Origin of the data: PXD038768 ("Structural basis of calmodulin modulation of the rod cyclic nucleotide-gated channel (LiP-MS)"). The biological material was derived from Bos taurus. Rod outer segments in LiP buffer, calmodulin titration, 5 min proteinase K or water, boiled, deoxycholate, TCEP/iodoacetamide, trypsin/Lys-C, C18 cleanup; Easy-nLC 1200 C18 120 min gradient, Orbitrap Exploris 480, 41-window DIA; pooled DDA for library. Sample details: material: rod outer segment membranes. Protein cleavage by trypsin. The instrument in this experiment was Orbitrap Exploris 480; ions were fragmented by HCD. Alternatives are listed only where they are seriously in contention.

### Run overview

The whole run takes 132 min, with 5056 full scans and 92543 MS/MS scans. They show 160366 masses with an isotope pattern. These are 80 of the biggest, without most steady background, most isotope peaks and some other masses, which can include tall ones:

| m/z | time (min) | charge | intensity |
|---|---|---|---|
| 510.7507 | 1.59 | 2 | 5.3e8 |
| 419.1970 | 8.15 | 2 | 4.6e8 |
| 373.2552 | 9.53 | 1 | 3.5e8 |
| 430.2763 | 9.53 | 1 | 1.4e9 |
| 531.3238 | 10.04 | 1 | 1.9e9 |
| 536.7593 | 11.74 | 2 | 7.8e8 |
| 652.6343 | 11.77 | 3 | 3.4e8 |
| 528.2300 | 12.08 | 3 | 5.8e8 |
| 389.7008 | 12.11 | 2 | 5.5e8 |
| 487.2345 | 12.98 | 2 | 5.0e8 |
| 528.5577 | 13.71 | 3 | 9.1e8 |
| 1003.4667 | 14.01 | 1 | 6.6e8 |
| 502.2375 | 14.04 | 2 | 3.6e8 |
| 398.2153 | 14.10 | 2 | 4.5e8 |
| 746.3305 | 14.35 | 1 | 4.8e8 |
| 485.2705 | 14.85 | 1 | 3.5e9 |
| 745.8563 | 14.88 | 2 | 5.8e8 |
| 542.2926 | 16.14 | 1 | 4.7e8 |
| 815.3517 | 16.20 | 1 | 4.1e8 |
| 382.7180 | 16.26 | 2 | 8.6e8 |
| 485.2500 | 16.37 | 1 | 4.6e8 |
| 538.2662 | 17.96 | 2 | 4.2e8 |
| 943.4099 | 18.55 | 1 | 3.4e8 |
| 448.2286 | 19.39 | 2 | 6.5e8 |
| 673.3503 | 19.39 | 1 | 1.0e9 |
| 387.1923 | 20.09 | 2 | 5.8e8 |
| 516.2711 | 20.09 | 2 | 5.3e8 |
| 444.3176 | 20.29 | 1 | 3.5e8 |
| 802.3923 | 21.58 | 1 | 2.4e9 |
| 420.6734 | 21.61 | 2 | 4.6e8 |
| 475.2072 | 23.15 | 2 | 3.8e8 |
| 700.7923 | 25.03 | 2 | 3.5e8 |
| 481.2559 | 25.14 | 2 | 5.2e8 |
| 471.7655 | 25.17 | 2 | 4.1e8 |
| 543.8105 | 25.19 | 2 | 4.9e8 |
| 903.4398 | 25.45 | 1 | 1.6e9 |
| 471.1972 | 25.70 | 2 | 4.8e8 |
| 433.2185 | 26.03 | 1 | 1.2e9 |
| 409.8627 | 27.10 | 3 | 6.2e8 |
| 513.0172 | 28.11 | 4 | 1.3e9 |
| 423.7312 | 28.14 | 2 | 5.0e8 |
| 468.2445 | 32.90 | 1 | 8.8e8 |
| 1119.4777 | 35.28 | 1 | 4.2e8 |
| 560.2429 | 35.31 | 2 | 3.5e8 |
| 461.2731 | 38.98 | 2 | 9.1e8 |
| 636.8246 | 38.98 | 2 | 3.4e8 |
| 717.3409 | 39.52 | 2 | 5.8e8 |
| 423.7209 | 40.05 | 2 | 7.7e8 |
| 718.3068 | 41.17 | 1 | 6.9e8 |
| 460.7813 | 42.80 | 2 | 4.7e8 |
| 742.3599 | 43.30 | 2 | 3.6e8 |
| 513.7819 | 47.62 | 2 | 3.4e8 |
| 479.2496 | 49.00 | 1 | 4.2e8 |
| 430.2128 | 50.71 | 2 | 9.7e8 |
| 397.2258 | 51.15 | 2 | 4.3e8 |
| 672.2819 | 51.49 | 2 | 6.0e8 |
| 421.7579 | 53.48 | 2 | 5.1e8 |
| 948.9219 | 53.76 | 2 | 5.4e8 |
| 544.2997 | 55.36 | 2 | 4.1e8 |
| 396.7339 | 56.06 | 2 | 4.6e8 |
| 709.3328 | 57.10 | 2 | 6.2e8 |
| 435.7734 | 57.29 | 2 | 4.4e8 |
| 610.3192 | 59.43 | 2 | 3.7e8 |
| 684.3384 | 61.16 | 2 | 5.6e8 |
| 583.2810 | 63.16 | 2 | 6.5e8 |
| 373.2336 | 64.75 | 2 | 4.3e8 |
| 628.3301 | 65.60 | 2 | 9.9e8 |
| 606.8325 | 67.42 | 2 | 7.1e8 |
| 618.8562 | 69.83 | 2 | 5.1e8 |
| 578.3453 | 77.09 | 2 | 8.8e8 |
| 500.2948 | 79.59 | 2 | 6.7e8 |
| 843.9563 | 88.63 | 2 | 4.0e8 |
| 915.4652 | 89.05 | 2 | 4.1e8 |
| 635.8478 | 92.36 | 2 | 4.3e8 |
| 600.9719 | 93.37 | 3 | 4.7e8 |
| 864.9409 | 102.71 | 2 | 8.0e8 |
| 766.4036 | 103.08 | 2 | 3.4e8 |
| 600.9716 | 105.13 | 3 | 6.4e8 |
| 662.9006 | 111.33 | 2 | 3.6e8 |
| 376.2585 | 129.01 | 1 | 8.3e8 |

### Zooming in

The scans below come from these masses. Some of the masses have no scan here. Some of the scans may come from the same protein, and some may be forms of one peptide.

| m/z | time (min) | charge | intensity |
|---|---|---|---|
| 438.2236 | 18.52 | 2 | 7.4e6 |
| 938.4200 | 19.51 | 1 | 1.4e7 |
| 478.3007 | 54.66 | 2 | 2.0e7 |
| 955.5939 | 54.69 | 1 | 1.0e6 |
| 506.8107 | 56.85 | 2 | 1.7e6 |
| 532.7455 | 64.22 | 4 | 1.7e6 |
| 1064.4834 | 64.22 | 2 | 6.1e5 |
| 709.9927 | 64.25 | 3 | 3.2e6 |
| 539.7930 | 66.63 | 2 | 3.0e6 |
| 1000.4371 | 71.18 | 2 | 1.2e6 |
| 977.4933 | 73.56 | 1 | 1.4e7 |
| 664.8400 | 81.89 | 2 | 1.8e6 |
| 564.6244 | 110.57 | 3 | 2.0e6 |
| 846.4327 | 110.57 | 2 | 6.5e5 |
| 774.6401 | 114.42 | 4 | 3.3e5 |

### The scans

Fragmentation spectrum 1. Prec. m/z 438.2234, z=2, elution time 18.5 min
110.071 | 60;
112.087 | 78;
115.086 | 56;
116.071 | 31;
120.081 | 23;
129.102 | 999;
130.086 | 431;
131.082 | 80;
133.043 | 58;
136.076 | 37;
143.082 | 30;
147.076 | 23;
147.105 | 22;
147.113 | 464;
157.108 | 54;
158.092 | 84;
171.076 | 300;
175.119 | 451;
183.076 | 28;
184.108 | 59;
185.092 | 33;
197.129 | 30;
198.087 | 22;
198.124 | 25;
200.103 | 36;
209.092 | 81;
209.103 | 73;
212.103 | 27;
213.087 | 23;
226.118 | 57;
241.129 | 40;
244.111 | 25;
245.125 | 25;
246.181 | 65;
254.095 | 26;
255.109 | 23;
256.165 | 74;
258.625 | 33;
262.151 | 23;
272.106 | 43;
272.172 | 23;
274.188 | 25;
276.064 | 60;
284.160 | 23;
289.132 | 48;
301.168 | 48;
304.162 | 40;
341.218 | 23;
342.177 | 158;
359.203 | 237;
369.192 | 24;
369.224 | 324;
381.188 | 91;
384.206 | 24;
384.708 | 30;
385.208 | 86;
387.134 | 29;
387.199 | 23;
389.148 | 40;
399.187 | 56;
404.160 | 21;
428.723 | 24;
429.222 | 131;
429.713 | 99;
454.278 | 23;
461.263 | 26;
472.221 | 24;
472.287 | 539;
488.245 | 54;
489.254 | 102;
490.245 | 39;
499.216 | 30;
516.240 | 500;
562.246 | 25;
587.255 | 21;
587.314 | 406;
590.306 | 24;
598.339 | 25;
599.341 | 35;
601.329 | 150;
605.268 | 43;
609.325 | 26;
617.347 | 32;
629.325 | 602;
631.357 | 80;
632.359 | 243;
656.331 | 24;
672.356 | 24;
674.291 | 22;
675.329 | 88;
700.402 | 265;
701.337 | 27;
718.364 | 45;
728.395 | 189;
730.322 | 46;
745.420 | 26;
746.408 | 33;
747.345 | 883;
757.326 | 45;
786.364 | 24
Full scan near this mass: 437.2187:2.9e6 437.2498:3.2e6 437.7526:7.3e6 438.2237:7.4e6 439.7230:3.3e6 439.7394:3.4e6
Fragment matches:
y1 +R 175.119
y2 +S 262.151
y3 +P 359.203
y4 +L 472.287
y5 +D 587.314
y6 +C[Carbamidomethyl] 747.345
b2 +KC[Carbamidomethyl] 289.132
b3 +D 404.160
y1-H2O 157.108
y1-NH3 158.092
y2-NH3 245.125
y3-NH3 342.177
y4-H2O 454.278
y6-NH3 730.322
b2-NH3 272.106
b3-NH3 387.134
p-H2O^2 429.222
p-NH3^2 429.713
internal C[Carbamidomethyl]DL 389.148
immonium R-NH3 112.087
immonium C(cam) 133.043
Assignment: KC[Carbamidomethyl]DLPSR [confident, 99%]

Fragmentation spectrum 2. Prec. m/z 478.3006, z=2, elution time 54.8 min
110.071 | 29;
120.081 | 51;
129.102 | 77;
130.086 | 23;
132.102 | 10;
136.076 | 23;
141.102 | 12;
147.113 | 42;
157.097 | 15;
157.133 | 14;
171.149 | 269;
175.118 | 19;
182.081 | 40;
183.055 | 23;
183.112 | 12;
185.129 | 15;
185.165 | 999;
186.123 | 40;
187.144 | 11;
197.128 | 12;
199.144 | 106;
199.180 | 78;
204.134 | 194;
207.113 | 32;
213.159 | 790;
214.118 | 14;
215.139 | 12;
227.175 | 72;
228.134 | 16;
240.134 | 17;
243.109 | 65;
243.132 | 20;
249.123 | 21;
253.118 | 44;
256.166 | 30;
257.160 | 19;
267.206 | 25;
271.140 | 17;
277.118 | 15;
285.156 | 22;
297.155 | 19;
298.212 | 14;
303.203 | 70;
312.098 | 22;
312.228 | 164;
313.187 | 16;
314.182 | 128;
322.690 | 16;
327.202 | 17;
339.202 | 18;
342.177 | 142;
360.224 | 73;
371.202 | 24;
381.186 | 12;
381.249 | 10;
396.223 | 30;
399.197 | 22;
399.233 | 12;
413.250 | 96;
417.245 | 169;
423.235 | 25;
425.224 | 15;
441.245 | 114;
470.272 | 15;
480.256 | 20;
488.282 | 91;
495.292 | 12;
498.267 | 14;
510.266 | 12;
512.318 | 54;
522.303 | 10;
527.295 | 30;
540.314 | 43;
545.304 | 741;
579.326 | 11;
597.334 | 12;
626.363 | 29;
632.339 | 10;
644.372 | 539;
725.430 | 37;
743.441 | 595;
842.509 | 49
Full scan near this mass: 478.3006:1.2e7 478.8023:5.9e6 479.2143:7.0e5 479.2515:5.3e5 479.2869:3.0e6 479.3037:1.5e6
Fragment matches:
y1 +K 147.113
y2 +G 204.134
y3 +V 303.203
y4 +G 360.224
y5 +G 417.245
y6 +A 488.282
y7 +G 545.304
y8 +V 644.372
y8^2 322.690
y9 +V 743.441
y10 +V 842.509
b2 +LV 213.159
b3 +V 312.228
y1-H2O 129.102
y1-NH3 130.086
y2-H2O 186.123
a2 185.165
internal VG 157.097
internal VV-CO 171.149
internal VV 199.144
internal GGV 214.118
internal VGA 228.134
internal GAGG 243.109
internal VVG 256.166
internal GGVG 271.140
internal VGAG 285.156
internal VVV 298.212
internal VVGA 327.202
Assignment: LVVVGAGGVGK [confident, 99%]

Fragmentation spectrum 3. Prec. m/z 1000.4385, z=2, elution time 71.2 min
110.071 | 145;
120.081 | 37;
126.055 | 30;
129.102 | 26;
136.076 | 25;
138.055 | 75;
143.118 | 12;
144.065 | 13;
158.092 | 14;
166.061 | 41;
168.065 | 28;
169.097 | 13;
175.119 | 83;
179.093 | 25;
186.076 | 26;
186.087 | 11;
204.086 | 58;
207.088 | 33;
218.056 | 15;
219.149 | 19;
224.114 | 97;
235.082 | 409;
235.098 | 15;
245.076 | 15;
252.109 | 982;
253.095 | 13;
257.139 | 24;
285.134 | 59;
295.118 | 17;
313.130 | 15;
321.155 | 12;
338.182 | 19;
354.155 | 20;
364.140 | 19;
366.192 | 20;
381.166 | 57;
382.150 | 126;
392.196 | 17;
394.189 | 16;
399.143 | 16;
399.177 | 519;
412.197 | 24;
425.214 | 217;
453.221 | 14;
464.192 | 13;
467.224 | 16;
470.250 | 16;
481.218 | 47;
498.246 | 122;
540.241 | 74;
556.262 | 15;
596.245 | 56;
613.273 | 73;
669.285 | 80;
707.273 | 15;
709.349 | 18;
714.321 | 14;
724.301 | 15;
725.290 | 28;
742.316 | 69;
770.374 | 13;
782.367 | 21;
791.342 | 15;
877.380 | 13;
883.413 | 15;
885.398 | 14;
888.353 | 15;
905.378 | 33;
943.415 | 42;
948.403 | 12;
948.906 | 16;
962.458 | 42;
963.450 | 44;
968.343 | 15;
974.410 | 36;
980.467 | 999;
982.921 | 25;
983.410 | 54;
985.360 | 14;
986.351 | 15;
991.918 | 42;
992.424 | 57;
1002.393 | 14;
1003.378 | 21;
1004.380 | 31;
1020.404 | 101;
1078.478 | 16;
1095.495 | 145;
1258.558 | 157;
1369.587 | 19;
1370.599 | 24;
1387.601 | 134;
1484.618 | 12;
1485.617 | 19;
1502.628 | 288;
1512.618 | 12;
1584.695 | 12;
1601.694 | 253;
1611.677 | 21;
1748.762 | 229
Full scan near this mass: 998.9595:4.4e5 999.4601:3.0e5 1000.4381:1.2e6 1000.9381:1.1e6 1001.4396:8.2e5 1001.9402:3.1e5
Fragment matches:
y1 +R 175.119
y2 +Y 338.182
y3 +S 425.214
y4 +D 540.241
y5 +E 669.285
y6 +I 782.367
y7 +T 883.413
y8 +P 980.467
y9 +D 1095.495
y10 +Y 1258.558
y11 +E 1387.601
y12 +D 1502.628
y13 +V 1601.694
y14 +F 1748.762
y15^2 +H 943.415
b2 +NH 252.109
b3 +F 399.177
b4 +V 498.246
b5 +D 613.273
b6 +E 742.316
b7 +Y 905.378
b8 +D 1020.404
y1-NH3 158.092
y2-NH3 321.155
y8-H2O 962.458
y8-NH3 963.450
y11-H2O 1369.587
y12-H2O 1484.618
b2-NH3 235.082
b3-H2O 381.166
b3-NH3 382.150
b4-NH3 481.218
b5-NH3 596.245
b6-H2O 724.301
b6-NH3 725.290
b7-NH3 888.353
b8-H2O 1002.393
b8-NH3 1003.378
a2 224.114
a4 470.250
a6 714.321
a7 877.380
p-NH3^2 991.918
internal DE 245.076
internal HF-CO 257.139
internal HF 285.134
internal PTIED 556.262
immonium H 110.071
immonium F 120.081
immonium Y 136.076
p-NH3^2+i 992.424
y11-H2O+i 1370.599
y12-H2O+i 1485.617
Assignment: NHFVDEYDPTIEDSYR [confident, 99%]

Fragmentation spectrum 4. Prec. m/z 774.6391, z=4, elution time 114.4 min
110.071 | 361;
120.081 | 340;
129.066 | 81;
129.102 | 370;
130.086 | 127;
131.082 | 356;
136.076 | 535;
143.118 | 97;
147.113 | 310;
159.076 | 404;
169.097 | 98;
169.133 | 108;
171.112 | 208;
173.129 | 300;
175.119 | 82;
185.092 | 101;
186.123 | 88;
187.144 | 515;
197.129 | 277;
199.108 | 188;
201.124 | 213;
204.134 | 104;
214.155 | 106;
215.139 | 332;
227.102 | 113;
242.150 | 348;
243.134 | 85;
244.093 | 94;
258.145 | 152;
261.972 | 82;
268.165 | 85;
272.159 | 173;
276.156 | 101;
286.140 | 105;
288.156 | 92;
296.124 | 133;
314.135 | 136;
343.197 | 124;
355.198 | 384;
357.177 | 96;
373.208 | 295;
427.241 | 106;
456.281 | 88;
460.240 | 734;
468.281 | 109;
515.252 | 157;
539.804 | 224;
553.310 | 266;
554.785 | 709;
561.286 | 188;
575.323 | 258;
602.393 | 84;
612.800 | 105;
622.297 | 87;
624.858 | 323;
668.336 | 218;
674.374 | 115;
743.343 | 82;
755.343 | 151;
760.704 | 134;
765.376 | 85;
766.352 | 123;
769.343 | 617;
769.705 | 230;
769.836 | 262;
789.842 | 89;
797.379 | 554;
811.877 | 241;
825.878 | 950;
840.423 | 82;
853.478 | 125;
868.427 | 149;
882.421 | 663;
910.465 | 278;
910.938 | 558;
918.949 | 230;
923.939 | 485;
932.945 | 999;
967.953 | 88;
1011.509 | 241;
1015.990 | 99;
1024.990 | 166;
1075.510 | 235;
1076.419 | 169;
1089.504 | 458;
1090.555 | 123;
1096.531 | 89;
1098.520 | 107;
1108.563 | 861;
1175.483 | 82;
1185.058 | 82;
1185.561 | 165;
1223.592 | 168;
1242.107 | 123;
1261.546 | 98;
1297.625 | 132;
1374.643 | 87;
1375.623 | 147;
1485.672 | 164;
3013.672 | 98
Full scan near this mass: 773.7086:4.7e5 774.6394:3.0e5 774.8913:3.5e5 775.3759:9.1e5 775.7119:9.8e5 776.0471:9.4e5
Fragment matches:
y1 +K 147.113
y4 +SYR 553.310
y5 +D 668.336
y6 +E 797.379
y7 +I 910.465
y8 +T 1011.509
y9 +P 1108.563
y9^2 554.785
y10 +D 1223.592
y19^2 1185.058
b2 +SA 159.076
b3 +L 272.159
b4 +T 373.208
y1-H2O 129.102
y1-NH3 130.086
y9-H2O 1090.555
b4-H2O 355.198
b5-H2O 468.281
a2 131.082
internal DPT-H2O 296.124
internal DPT 314.135
internal TIQ 343.197
internal LTIQ 456.281
immonium H 110.071
immonium F 120.081
immonium Y 136.076
y19^2+i 1185.561
Assignment: SALTIQLIQNHFVDEYDPTIEDSYRK [fairly confident, 90%]

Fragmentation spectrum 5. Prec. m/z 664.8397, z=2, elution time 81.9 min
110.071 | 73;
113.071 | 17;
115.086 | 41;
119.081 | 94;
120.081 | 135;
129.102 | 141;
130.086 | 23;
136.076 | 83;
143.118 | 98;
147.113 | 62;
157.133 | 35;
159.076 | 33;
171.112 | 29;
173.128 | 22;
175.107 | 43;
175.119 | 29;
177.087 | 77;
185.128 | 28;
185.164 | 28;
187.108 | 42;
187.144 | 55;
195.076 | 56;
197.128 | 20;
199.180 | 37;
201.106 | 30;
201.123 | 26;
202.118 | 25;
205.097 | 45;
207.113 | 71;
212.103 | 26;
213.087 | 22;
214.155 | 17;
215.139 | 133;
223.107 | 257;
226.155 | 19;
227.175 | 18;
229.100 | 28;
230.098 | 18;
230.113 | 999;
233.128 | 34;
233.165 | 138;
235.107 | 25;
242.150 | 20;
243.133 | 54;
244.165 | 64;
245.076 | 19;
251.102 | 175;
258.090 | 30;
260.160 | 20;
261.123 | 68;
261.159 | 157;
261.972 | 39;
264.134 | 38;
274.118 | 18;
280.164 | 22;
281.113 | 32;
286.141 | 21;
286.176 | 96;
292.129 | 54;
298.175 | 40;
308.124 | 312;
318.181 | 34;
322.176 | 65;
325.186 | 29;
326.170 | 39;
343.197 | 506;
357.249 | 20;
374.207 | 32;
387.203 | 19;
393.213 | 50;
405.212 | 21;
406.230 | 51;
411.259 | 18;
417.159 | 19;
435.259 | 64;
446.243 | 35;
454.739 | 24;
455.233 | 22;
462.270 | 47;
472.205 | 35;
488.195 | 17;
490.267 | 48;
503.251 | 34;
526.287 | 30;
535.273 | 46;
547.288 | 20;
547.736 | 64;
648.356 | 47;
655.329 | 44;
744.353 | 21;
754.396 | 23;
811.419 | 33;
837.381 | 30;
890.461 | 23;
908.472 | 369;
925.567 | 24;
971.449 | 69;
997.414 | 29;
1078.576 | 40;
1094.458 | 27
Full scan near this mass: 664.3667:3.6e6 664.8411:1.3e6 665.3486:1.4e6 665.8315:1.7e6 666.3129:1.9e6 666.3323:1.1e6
Fragment matches:
y1 +K 147.113
y4 +TSA 406.230
y5 +E 535.273
y6 +I 648.356
y7 +Y 811.419
y8 +P 908.472
y8^2 454.739
y10 +GI 1078.576
b2 +SY 251.102
b3 +G 308.124
y1-H2O 129.102
y1-NH3 130.086
y2-NH3 201.123
y8-H2O 890.461
a2 223.107
internal IPY 374.207
internal PYIE 503.251
immonium Y 136.076
Assignment: SYGIPYIETSAK [confident, 99%]

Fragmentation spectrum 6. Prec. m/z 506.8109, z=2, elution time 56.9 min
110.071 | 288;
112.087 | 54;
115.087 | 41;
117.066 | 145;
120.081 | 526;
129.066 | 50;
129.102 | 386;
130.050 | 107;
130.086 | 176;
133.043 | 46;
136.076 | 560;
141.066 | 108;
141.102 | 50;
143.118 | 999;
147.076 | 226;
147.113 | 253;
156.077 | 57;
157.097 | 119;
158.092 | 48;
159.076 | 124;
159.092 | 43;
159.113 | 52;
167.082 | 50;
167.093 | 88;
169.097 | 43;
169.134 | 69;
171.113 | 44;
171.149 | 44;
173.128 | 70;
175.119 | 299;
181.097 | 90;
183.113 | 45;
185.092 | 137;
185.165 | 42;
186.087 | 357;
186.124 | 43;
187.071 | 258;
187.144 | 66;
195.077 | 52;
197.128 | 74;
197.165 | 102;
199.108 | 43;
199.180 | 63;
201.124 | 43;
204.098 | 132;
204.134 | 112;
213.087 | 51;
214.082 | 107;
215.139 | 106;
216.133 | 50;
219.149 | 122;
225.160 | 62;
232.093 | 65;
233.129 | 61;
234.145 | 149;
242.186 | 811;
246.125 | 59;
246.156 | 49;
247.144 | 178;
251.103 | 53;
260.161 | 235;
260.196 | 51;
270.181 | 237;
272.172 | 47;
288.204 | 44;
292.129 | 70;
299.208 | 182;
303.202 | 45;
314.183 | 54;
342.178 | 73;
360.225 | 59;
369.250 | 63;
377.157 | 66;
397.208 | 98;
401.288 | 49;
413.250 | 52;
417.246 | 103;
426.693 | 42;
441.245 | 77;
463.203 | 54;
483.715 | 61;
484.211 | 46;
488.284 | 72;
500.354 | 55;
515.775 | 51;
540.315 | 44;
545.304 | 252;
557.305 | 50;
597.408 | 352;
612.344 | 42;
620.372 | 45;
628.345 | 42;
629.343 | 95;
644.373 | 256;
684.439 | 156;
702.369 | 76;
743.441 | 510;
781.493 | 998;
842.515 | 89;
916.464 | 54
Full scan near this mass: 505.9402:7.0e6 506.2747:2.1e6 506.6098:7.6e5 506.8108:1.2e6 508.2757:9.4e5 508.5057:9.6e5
Against scan 2, the neutral mass is about 57.02 Da heavier. Recurring here: that scan's y3, y4, y5, y6, y7, y8, y9 and y10. Moved by the same mass: scan 2's b2 to 270.181, b3 to 369.250.
Fragment matches:
y1 +K 147.113
y2 +G 204.134
y3 +V 303.202
y4 +G 360.225
y5 +G 417.246
y6 +A 488.284
y7 +G 545.304
y8 +V 644.373
y9 +V 743.441
y10 +V 842.515
b1 +[Carbamidomethyl]-L 171.113
b2 +V 270.181
b3 +V 369.250
y1-H2O 129.102
y1-NH3 130.086
y2-H2O 186.124
a1 143.118
a2 242.186
internal GAG 186.087
Assignment: [Carbamidomethyl]-LVVVGAGGVGK [fairly confident, 85%]

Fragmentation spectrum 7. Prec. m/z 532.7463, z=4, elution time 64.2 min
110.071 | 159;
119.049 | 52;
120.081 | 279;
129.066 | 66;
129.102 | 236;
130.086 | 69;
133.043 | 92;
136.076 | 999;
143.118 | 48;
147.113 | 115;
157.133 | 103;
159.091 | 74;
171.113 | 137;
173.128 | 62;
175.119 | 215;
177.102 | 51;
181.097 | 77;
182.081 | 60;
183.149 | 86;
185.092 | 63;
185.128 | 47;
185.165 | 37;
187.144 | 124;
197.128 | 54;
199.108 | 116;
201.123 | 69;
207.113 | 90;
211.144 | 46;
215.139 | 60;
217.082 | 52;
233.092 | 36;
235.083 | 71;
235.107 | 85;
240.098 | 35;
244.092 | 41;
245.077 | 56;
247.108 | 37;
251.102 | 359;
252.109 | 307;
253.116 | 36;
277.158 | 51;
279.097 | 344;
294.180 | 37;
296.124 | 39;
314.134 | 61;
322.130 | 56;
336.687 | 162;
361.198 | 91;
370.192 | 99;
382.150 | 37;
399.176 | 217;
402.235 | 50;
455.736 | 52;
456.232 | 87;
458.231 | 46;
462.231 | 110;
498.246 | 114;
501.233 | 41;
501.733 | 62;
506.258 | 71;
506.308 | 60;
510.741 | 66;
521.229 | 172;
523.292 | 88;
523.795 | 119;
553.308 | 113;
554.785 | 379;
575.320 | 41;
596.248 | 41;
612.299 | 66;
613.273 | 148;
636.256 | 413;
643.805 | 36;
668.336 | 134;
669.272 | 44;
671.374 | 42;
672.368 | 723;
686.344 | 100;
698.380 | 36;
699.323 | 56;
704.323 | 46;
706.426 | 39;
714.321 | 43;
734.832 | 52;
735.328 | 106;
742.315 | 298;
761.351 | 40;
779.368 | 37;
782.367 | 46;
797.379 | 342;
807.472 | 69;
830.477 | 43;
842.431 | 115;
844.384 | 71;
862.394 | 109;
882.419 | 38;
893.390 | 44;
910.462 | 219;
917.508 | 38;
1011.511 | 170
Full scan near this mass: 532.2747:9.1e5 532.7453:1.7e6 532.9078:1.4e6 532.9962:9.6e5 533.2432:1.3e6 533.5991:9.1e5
Relative to scan 3, the neutral mass is about 128.09 Da heavier. The peaks in common include that scan's b2, b3, b4, b5 and b6. Moved by the same mass: that scan's y3 to 553.308 (y4 here), y4 to 668.336 (y5 here), y5 to 797.379 (y6 here), y6 to 910.462 (y7 here), y7 to 1011.511 (y8 here).
Fragment matches:
y1 +K 147.113
y4 +SYR 553.308
y4^2 277.158
y5 +D 668.336
y6 +E 797.379
y7 +I 910.462
y7^2 455.736
y8 +T 1011.511
y8^2 506.258
y9^2 +P 554.785
y9^3 370.192
y10^2 +D 612.299
b2 +NH 252.109
b3 +F 399.176
b4 +V 498.246
b5 +D 613.273
b6 +E 742.315
y1-H2O 129.102
y1-NH3 130.086
y6-H2O 779.368
b2-NH3 235.083
b3-NH3 382.150
b5-NH3 596.248
a6 714.321
internal DPT-H2O 296.124
internal DPT 314.134
immonium H 110.071
immonium F 120.081
immonium Y 136.076
Assignment: NHFVDEYDPTIEDSYRK [confident, 99%]

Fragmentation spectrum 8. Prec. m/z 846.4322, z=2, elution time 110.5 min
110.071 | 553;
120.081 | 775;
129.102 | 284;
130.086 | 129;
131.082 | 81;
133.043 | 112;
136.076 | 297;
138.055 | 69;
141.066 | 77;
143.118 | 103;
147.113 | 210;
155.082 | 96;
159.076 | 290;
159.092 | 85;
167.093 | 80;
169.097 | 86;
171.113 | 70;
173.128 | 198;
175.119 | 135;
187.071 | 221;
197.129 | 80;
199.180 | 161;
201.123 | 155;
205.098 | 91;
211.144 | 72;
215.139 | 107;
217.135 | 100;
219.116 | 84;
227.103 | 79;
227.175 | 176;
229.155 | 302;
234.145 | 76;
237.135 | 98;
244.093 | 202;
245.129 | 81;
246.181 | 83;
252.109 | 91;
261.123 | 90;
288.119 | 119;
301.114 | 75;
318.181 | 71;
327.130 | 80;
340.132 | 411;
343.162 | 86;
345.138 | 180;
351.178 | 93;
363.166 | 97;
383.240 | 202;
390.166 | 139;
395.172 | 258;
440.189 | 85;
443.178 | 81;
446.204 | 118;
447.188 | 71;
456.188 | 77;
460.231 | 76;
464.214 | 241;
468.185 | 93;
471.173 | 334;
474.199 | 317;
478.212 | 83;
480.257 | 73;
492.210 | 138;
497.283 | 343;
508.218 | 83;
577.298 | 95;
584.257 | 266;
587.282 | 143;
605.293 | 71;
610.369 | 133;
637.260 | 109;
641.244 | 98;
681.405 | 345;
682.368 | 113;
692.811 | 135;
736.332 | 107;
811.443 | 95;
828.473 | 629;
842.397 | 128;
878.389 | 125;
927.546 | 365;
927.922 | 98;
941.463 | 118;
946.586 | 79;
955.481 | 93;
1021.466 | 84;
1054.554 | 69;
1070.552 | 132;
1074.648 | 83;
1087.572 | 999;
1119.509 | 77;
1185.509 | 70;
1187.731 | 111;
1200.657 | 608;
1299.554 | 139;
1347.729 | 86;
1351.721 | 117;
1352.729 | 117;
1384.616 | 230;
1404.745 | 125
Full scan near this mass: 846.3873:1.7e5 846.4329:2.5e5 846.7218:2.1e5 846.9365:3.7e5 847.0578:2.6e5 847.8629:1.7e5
Fragment matches:
y1 +K 147.113
y2 +V 246.181
y3 +H 383.240
y4 +N 497.283
y5 +I 610.369
y6 +A 681.405
y7 +F 828.473
y8 +V 927.546
y9 +C[Carbamidomethyl] 1087.572
y10 +L 1200.657
y11 +F 1347.729
y12 +G 1404.745
b2 +TG 159.076
b3 +E 288.119
b4 +G 345.138
b5 +F 492.210
b6 +L 605.293
y1-H2O 129.102
y1-NH3 130.086
y2-NH3 229.155
y4-NH3 480.257
y7-NH3 811.443
y9-NH3 1070.552
b2-H2O 141.066
b4-H2O 327.130
b5-H2O 474.199
b6-H2O 587.282
a2 131.082
a5 464.214
a6 577.298
internal GE 187.071
internal GF 205.098
internal HV 237.135
internal GEG 244.093
internal NH 252.109
internal GFL 318.181
internal NHV 351.178
internal GFLC[Carbamidomethyl] 478.212
immonium H 110.071
immonium F 120.081
immonium C(cam) 133.043
Assignment: TGEGFLC[Carbamidomethyl]VFAINHVK [confident, 99%]

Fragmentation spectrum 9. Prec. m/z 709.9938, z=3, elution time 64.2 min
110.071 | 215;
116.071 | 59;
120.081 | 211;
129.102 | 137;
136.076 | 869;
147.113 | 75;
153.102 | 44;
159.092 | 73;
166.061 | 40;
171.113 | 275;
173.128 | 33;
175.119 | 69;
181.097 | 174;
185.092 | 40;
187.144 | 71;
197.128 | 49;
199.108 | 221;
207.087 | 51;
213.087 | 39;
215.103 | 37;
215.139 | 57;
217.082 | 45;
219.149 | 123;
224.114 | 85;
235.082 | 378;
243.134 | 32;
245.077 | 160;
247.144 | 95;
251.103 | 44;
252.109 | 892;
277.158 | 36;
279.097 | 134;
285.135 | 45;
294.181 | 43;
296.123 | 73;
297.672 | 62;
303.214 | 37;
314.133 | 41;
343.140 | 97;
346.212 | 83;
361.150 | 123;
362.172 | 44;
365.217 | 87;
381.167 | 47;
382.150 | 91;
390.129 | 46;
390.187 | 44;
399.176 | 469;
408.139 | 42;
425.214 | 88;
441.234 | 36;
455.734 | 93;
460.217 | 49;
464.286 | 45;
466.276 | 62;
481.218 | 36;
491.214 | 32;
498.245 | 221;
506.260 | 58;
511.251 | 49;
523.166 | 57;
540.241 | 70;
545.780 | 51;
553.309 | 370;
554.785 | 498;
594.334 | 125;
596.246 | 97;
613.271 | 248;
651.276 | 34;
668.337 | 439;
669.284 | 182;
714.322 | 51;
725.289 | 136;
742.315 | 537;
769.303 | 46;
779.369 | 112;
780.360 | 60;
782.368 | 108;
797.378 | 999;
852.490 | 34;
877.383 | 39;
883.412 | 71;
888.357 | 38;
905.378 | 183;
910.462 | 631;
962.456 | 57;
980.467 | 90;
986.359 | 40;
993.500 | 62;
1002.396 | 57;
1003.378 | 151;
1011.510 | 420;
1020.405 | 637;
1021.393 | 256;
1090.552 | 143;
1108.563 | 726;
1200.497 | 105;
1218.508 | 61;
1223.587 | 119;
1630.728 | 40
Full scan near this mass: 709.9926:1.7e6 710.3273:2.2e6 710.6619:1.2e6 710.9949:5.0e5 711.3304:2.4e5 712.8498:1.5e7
Same neutral mass as scan 7, at another charge and at about the same time. Shared peaks include that scan's y4^2, y5, y6, y7, y7^2, y8, y8^2 and y9^2.
Fragment matches:
y1 +K 147.113
y2 +R 303.214
y3 +Y 466.276
y4 +S 553.309
y4^2 277.158
y5 +D 668.337
y6 +E 797.378
y7 +I 910.462
y7^2 455.734
y8 +T 1011.510
y8^2 506.260
y9 +P 1108.563
y9^2 554.785
y10 +D 1223.587
y13 +DEY 1630.728
b2 +NH 252.109
b3 +F 399.176
b4 +V 498.245
b5 +D 613.271
b6 +E 742.315
b7 +Y 905.378
b8 +D 1020.405
b10 +PT 1218.508
y1-H2O 129.102
y6-H2O 779.369
y6-H2O^2 390.187
y8-H2O 993.500
y9-H2O 1090.552
y9-H2O^2 545.780
b2-NH3 235.082
b3-H2O 381.167
b3-NH3 382.150
b4-NH3 481.218
b5-NH3 596.246
b6-NH3 725.289
b7-NH3 888.357
b8-H2O 1002.396
b8-NH3 1003.378
b10-H2O 1200.497
a2 224.114
a6 714.322
a7 877.383
internal PT-CO 171.113
internal PT-H2O 181.097
internal DP-CO 185.092
internal TI-CO 187.144
internal TI-H2O 197.128
internal PT 199.108
internal DP 213.087
internal VD 215.103
internal TI 215.139
internal DE-CO 217.082
internal FV-CO 219.149
internal IE 243.134
internal DE 245.077
internal FV 247.144
internal SY 251.103
internal YD 279.097
internal HF 285.135
internal DPT-H2O 296.123
internal DPT 314.133
internal FVD 362.172
internal DEY-H2O 390.129
internal DEY 408.139
internal PTIE 441.234
internal FVDE 491.214
internal DEYD 523.166
immonium H 110.071
immonium F 120.081
immonium Y 136.076
Assignment: NHFVDEYDPTIEDSYRK [confident, 99%]

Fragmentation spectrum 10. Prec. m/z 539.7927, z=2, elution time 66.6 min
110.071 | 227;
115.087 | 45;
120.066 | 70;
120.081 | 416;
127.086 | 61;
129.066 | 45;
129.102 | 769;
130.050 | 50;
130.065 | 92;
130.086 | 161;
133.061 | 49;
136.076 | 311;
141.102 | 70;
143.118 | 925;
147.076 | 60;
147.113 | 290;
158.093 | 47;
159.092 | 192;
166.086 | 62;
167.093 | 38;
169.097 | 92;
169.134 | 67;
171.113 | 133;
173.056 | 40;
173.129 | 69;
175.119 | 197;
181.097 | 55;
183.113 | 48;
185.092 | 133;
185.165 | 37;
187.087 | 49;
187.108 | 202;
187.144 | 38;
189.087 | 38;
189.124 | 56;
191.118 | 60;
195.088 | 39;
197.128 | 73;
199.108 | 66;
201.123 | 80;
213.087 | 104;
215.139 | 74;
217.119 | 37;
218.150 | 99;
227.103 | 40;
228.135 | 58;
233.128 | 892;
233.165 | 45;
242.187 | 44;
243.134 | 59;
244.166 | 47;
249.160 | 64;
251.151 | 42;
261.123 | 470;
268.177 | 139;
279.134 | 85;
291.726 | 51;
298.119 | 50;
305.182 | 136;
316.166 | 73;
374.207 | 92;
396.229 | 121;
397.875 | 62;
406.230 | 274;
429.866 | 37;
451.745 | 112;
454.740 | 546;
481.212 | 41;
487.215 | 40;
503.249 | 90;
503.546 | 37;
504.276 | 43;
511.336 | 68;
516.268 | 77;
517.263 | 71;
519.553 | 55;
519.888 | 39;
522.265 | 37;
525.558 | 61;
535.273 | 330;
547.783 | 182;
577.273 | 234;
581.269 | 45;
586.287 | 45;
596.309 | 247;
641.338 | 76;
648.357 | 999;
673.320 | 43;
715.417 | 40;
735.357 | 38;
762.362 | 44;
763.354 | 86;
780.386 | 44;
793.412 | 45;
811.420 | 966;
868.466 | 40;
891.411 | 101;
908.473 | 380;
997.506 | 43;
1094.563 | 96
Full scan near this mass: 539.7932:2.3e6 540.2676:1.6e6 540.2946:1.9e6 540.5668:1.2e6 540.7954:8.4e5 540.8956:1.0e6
Against scan 5, this peptide measures about 250.09 Da lighter. Shared peaks include that scan's y1, y4, y5, y6, y7, y8 and y8^2.
Fragment matches:
y1 +K 147.113
y2 +A 218.150
y3 +S 305.182
y4 +T 406.230
y5 +E 535.273
y6 +I 648.357
y7 +Y 811.420
y8 +P 908.473
y8^2 454.740
b2 +GI 171.113
y1-H2O 129.102
y1-NH3 130.086
y2-NH3 201.123
y5-H2O 517.263
y6-NH3^2 316.166
y7-H2O 793.412
a2 143.118
internal TS 189.087
internal IE-CO 215.139
internal PY-CO 233.128
internal IE 243.134
internal PY 261.123
internal IPY 374.207
internal PYIE 503.249
immonium Y 136.076
Assignment: GIPYIETSAK [confident, 99%]

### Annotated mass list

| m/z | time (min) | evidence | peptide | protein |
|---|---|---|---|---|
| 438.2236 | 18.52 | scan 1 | KC[Carbamidomethyl]DLPSR | KRAS |
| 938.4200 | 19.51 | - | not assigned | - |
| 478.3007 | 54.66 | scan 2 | LVVVGAGGVGK | KRAS |
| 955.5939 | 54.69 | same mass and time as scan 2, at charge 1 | LVVVGAGGVGK | KRAS |
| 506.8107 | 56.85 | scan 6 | [Carbamidomethyl]-LVVVGAGGVGK | KRAS |
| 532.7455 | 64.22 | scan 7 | NHFVDEYDPTIEDSYRK | KRAS |
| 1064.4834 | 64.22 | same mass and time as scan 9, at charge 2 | NHFVDEYDPTIEDSYRK | KRAS |
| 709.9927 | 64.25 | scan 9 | NHFVDEYDPTIEDSYRK | KRAS |
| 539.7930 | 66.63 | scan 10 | GIPYIETSAK | a variant or close relative of KRAS |
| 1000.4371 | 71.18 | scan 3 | NHFVDEYDPTIEDSYR | KRAS |
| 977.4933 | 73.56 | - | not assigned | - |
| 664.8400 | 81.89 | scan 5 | SYGIPYIETSAK | a variant or close relative of KRAS |
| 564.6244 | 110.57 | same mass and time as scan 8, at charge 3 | TGEGFLC[Carbamidomethyl]VFAINHVK | a variant or close relative of KRAS |
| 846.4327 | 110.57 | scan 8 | TGEGFLC[Carbamidomethyl]VFAINHVK | a variant or close relative of KRAS |
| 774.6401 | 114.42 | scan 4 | SALTIQLIQNHFVDEYDPTIEDSYRK | KRAS |

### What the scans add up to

- Scans 1, 2, 3, 4, 5, 6, 7, 8, 9 and 10: 8 peptides of KRAS proto-oncogene, GTPase (KRAS, E1BMX0) or of its close relatives.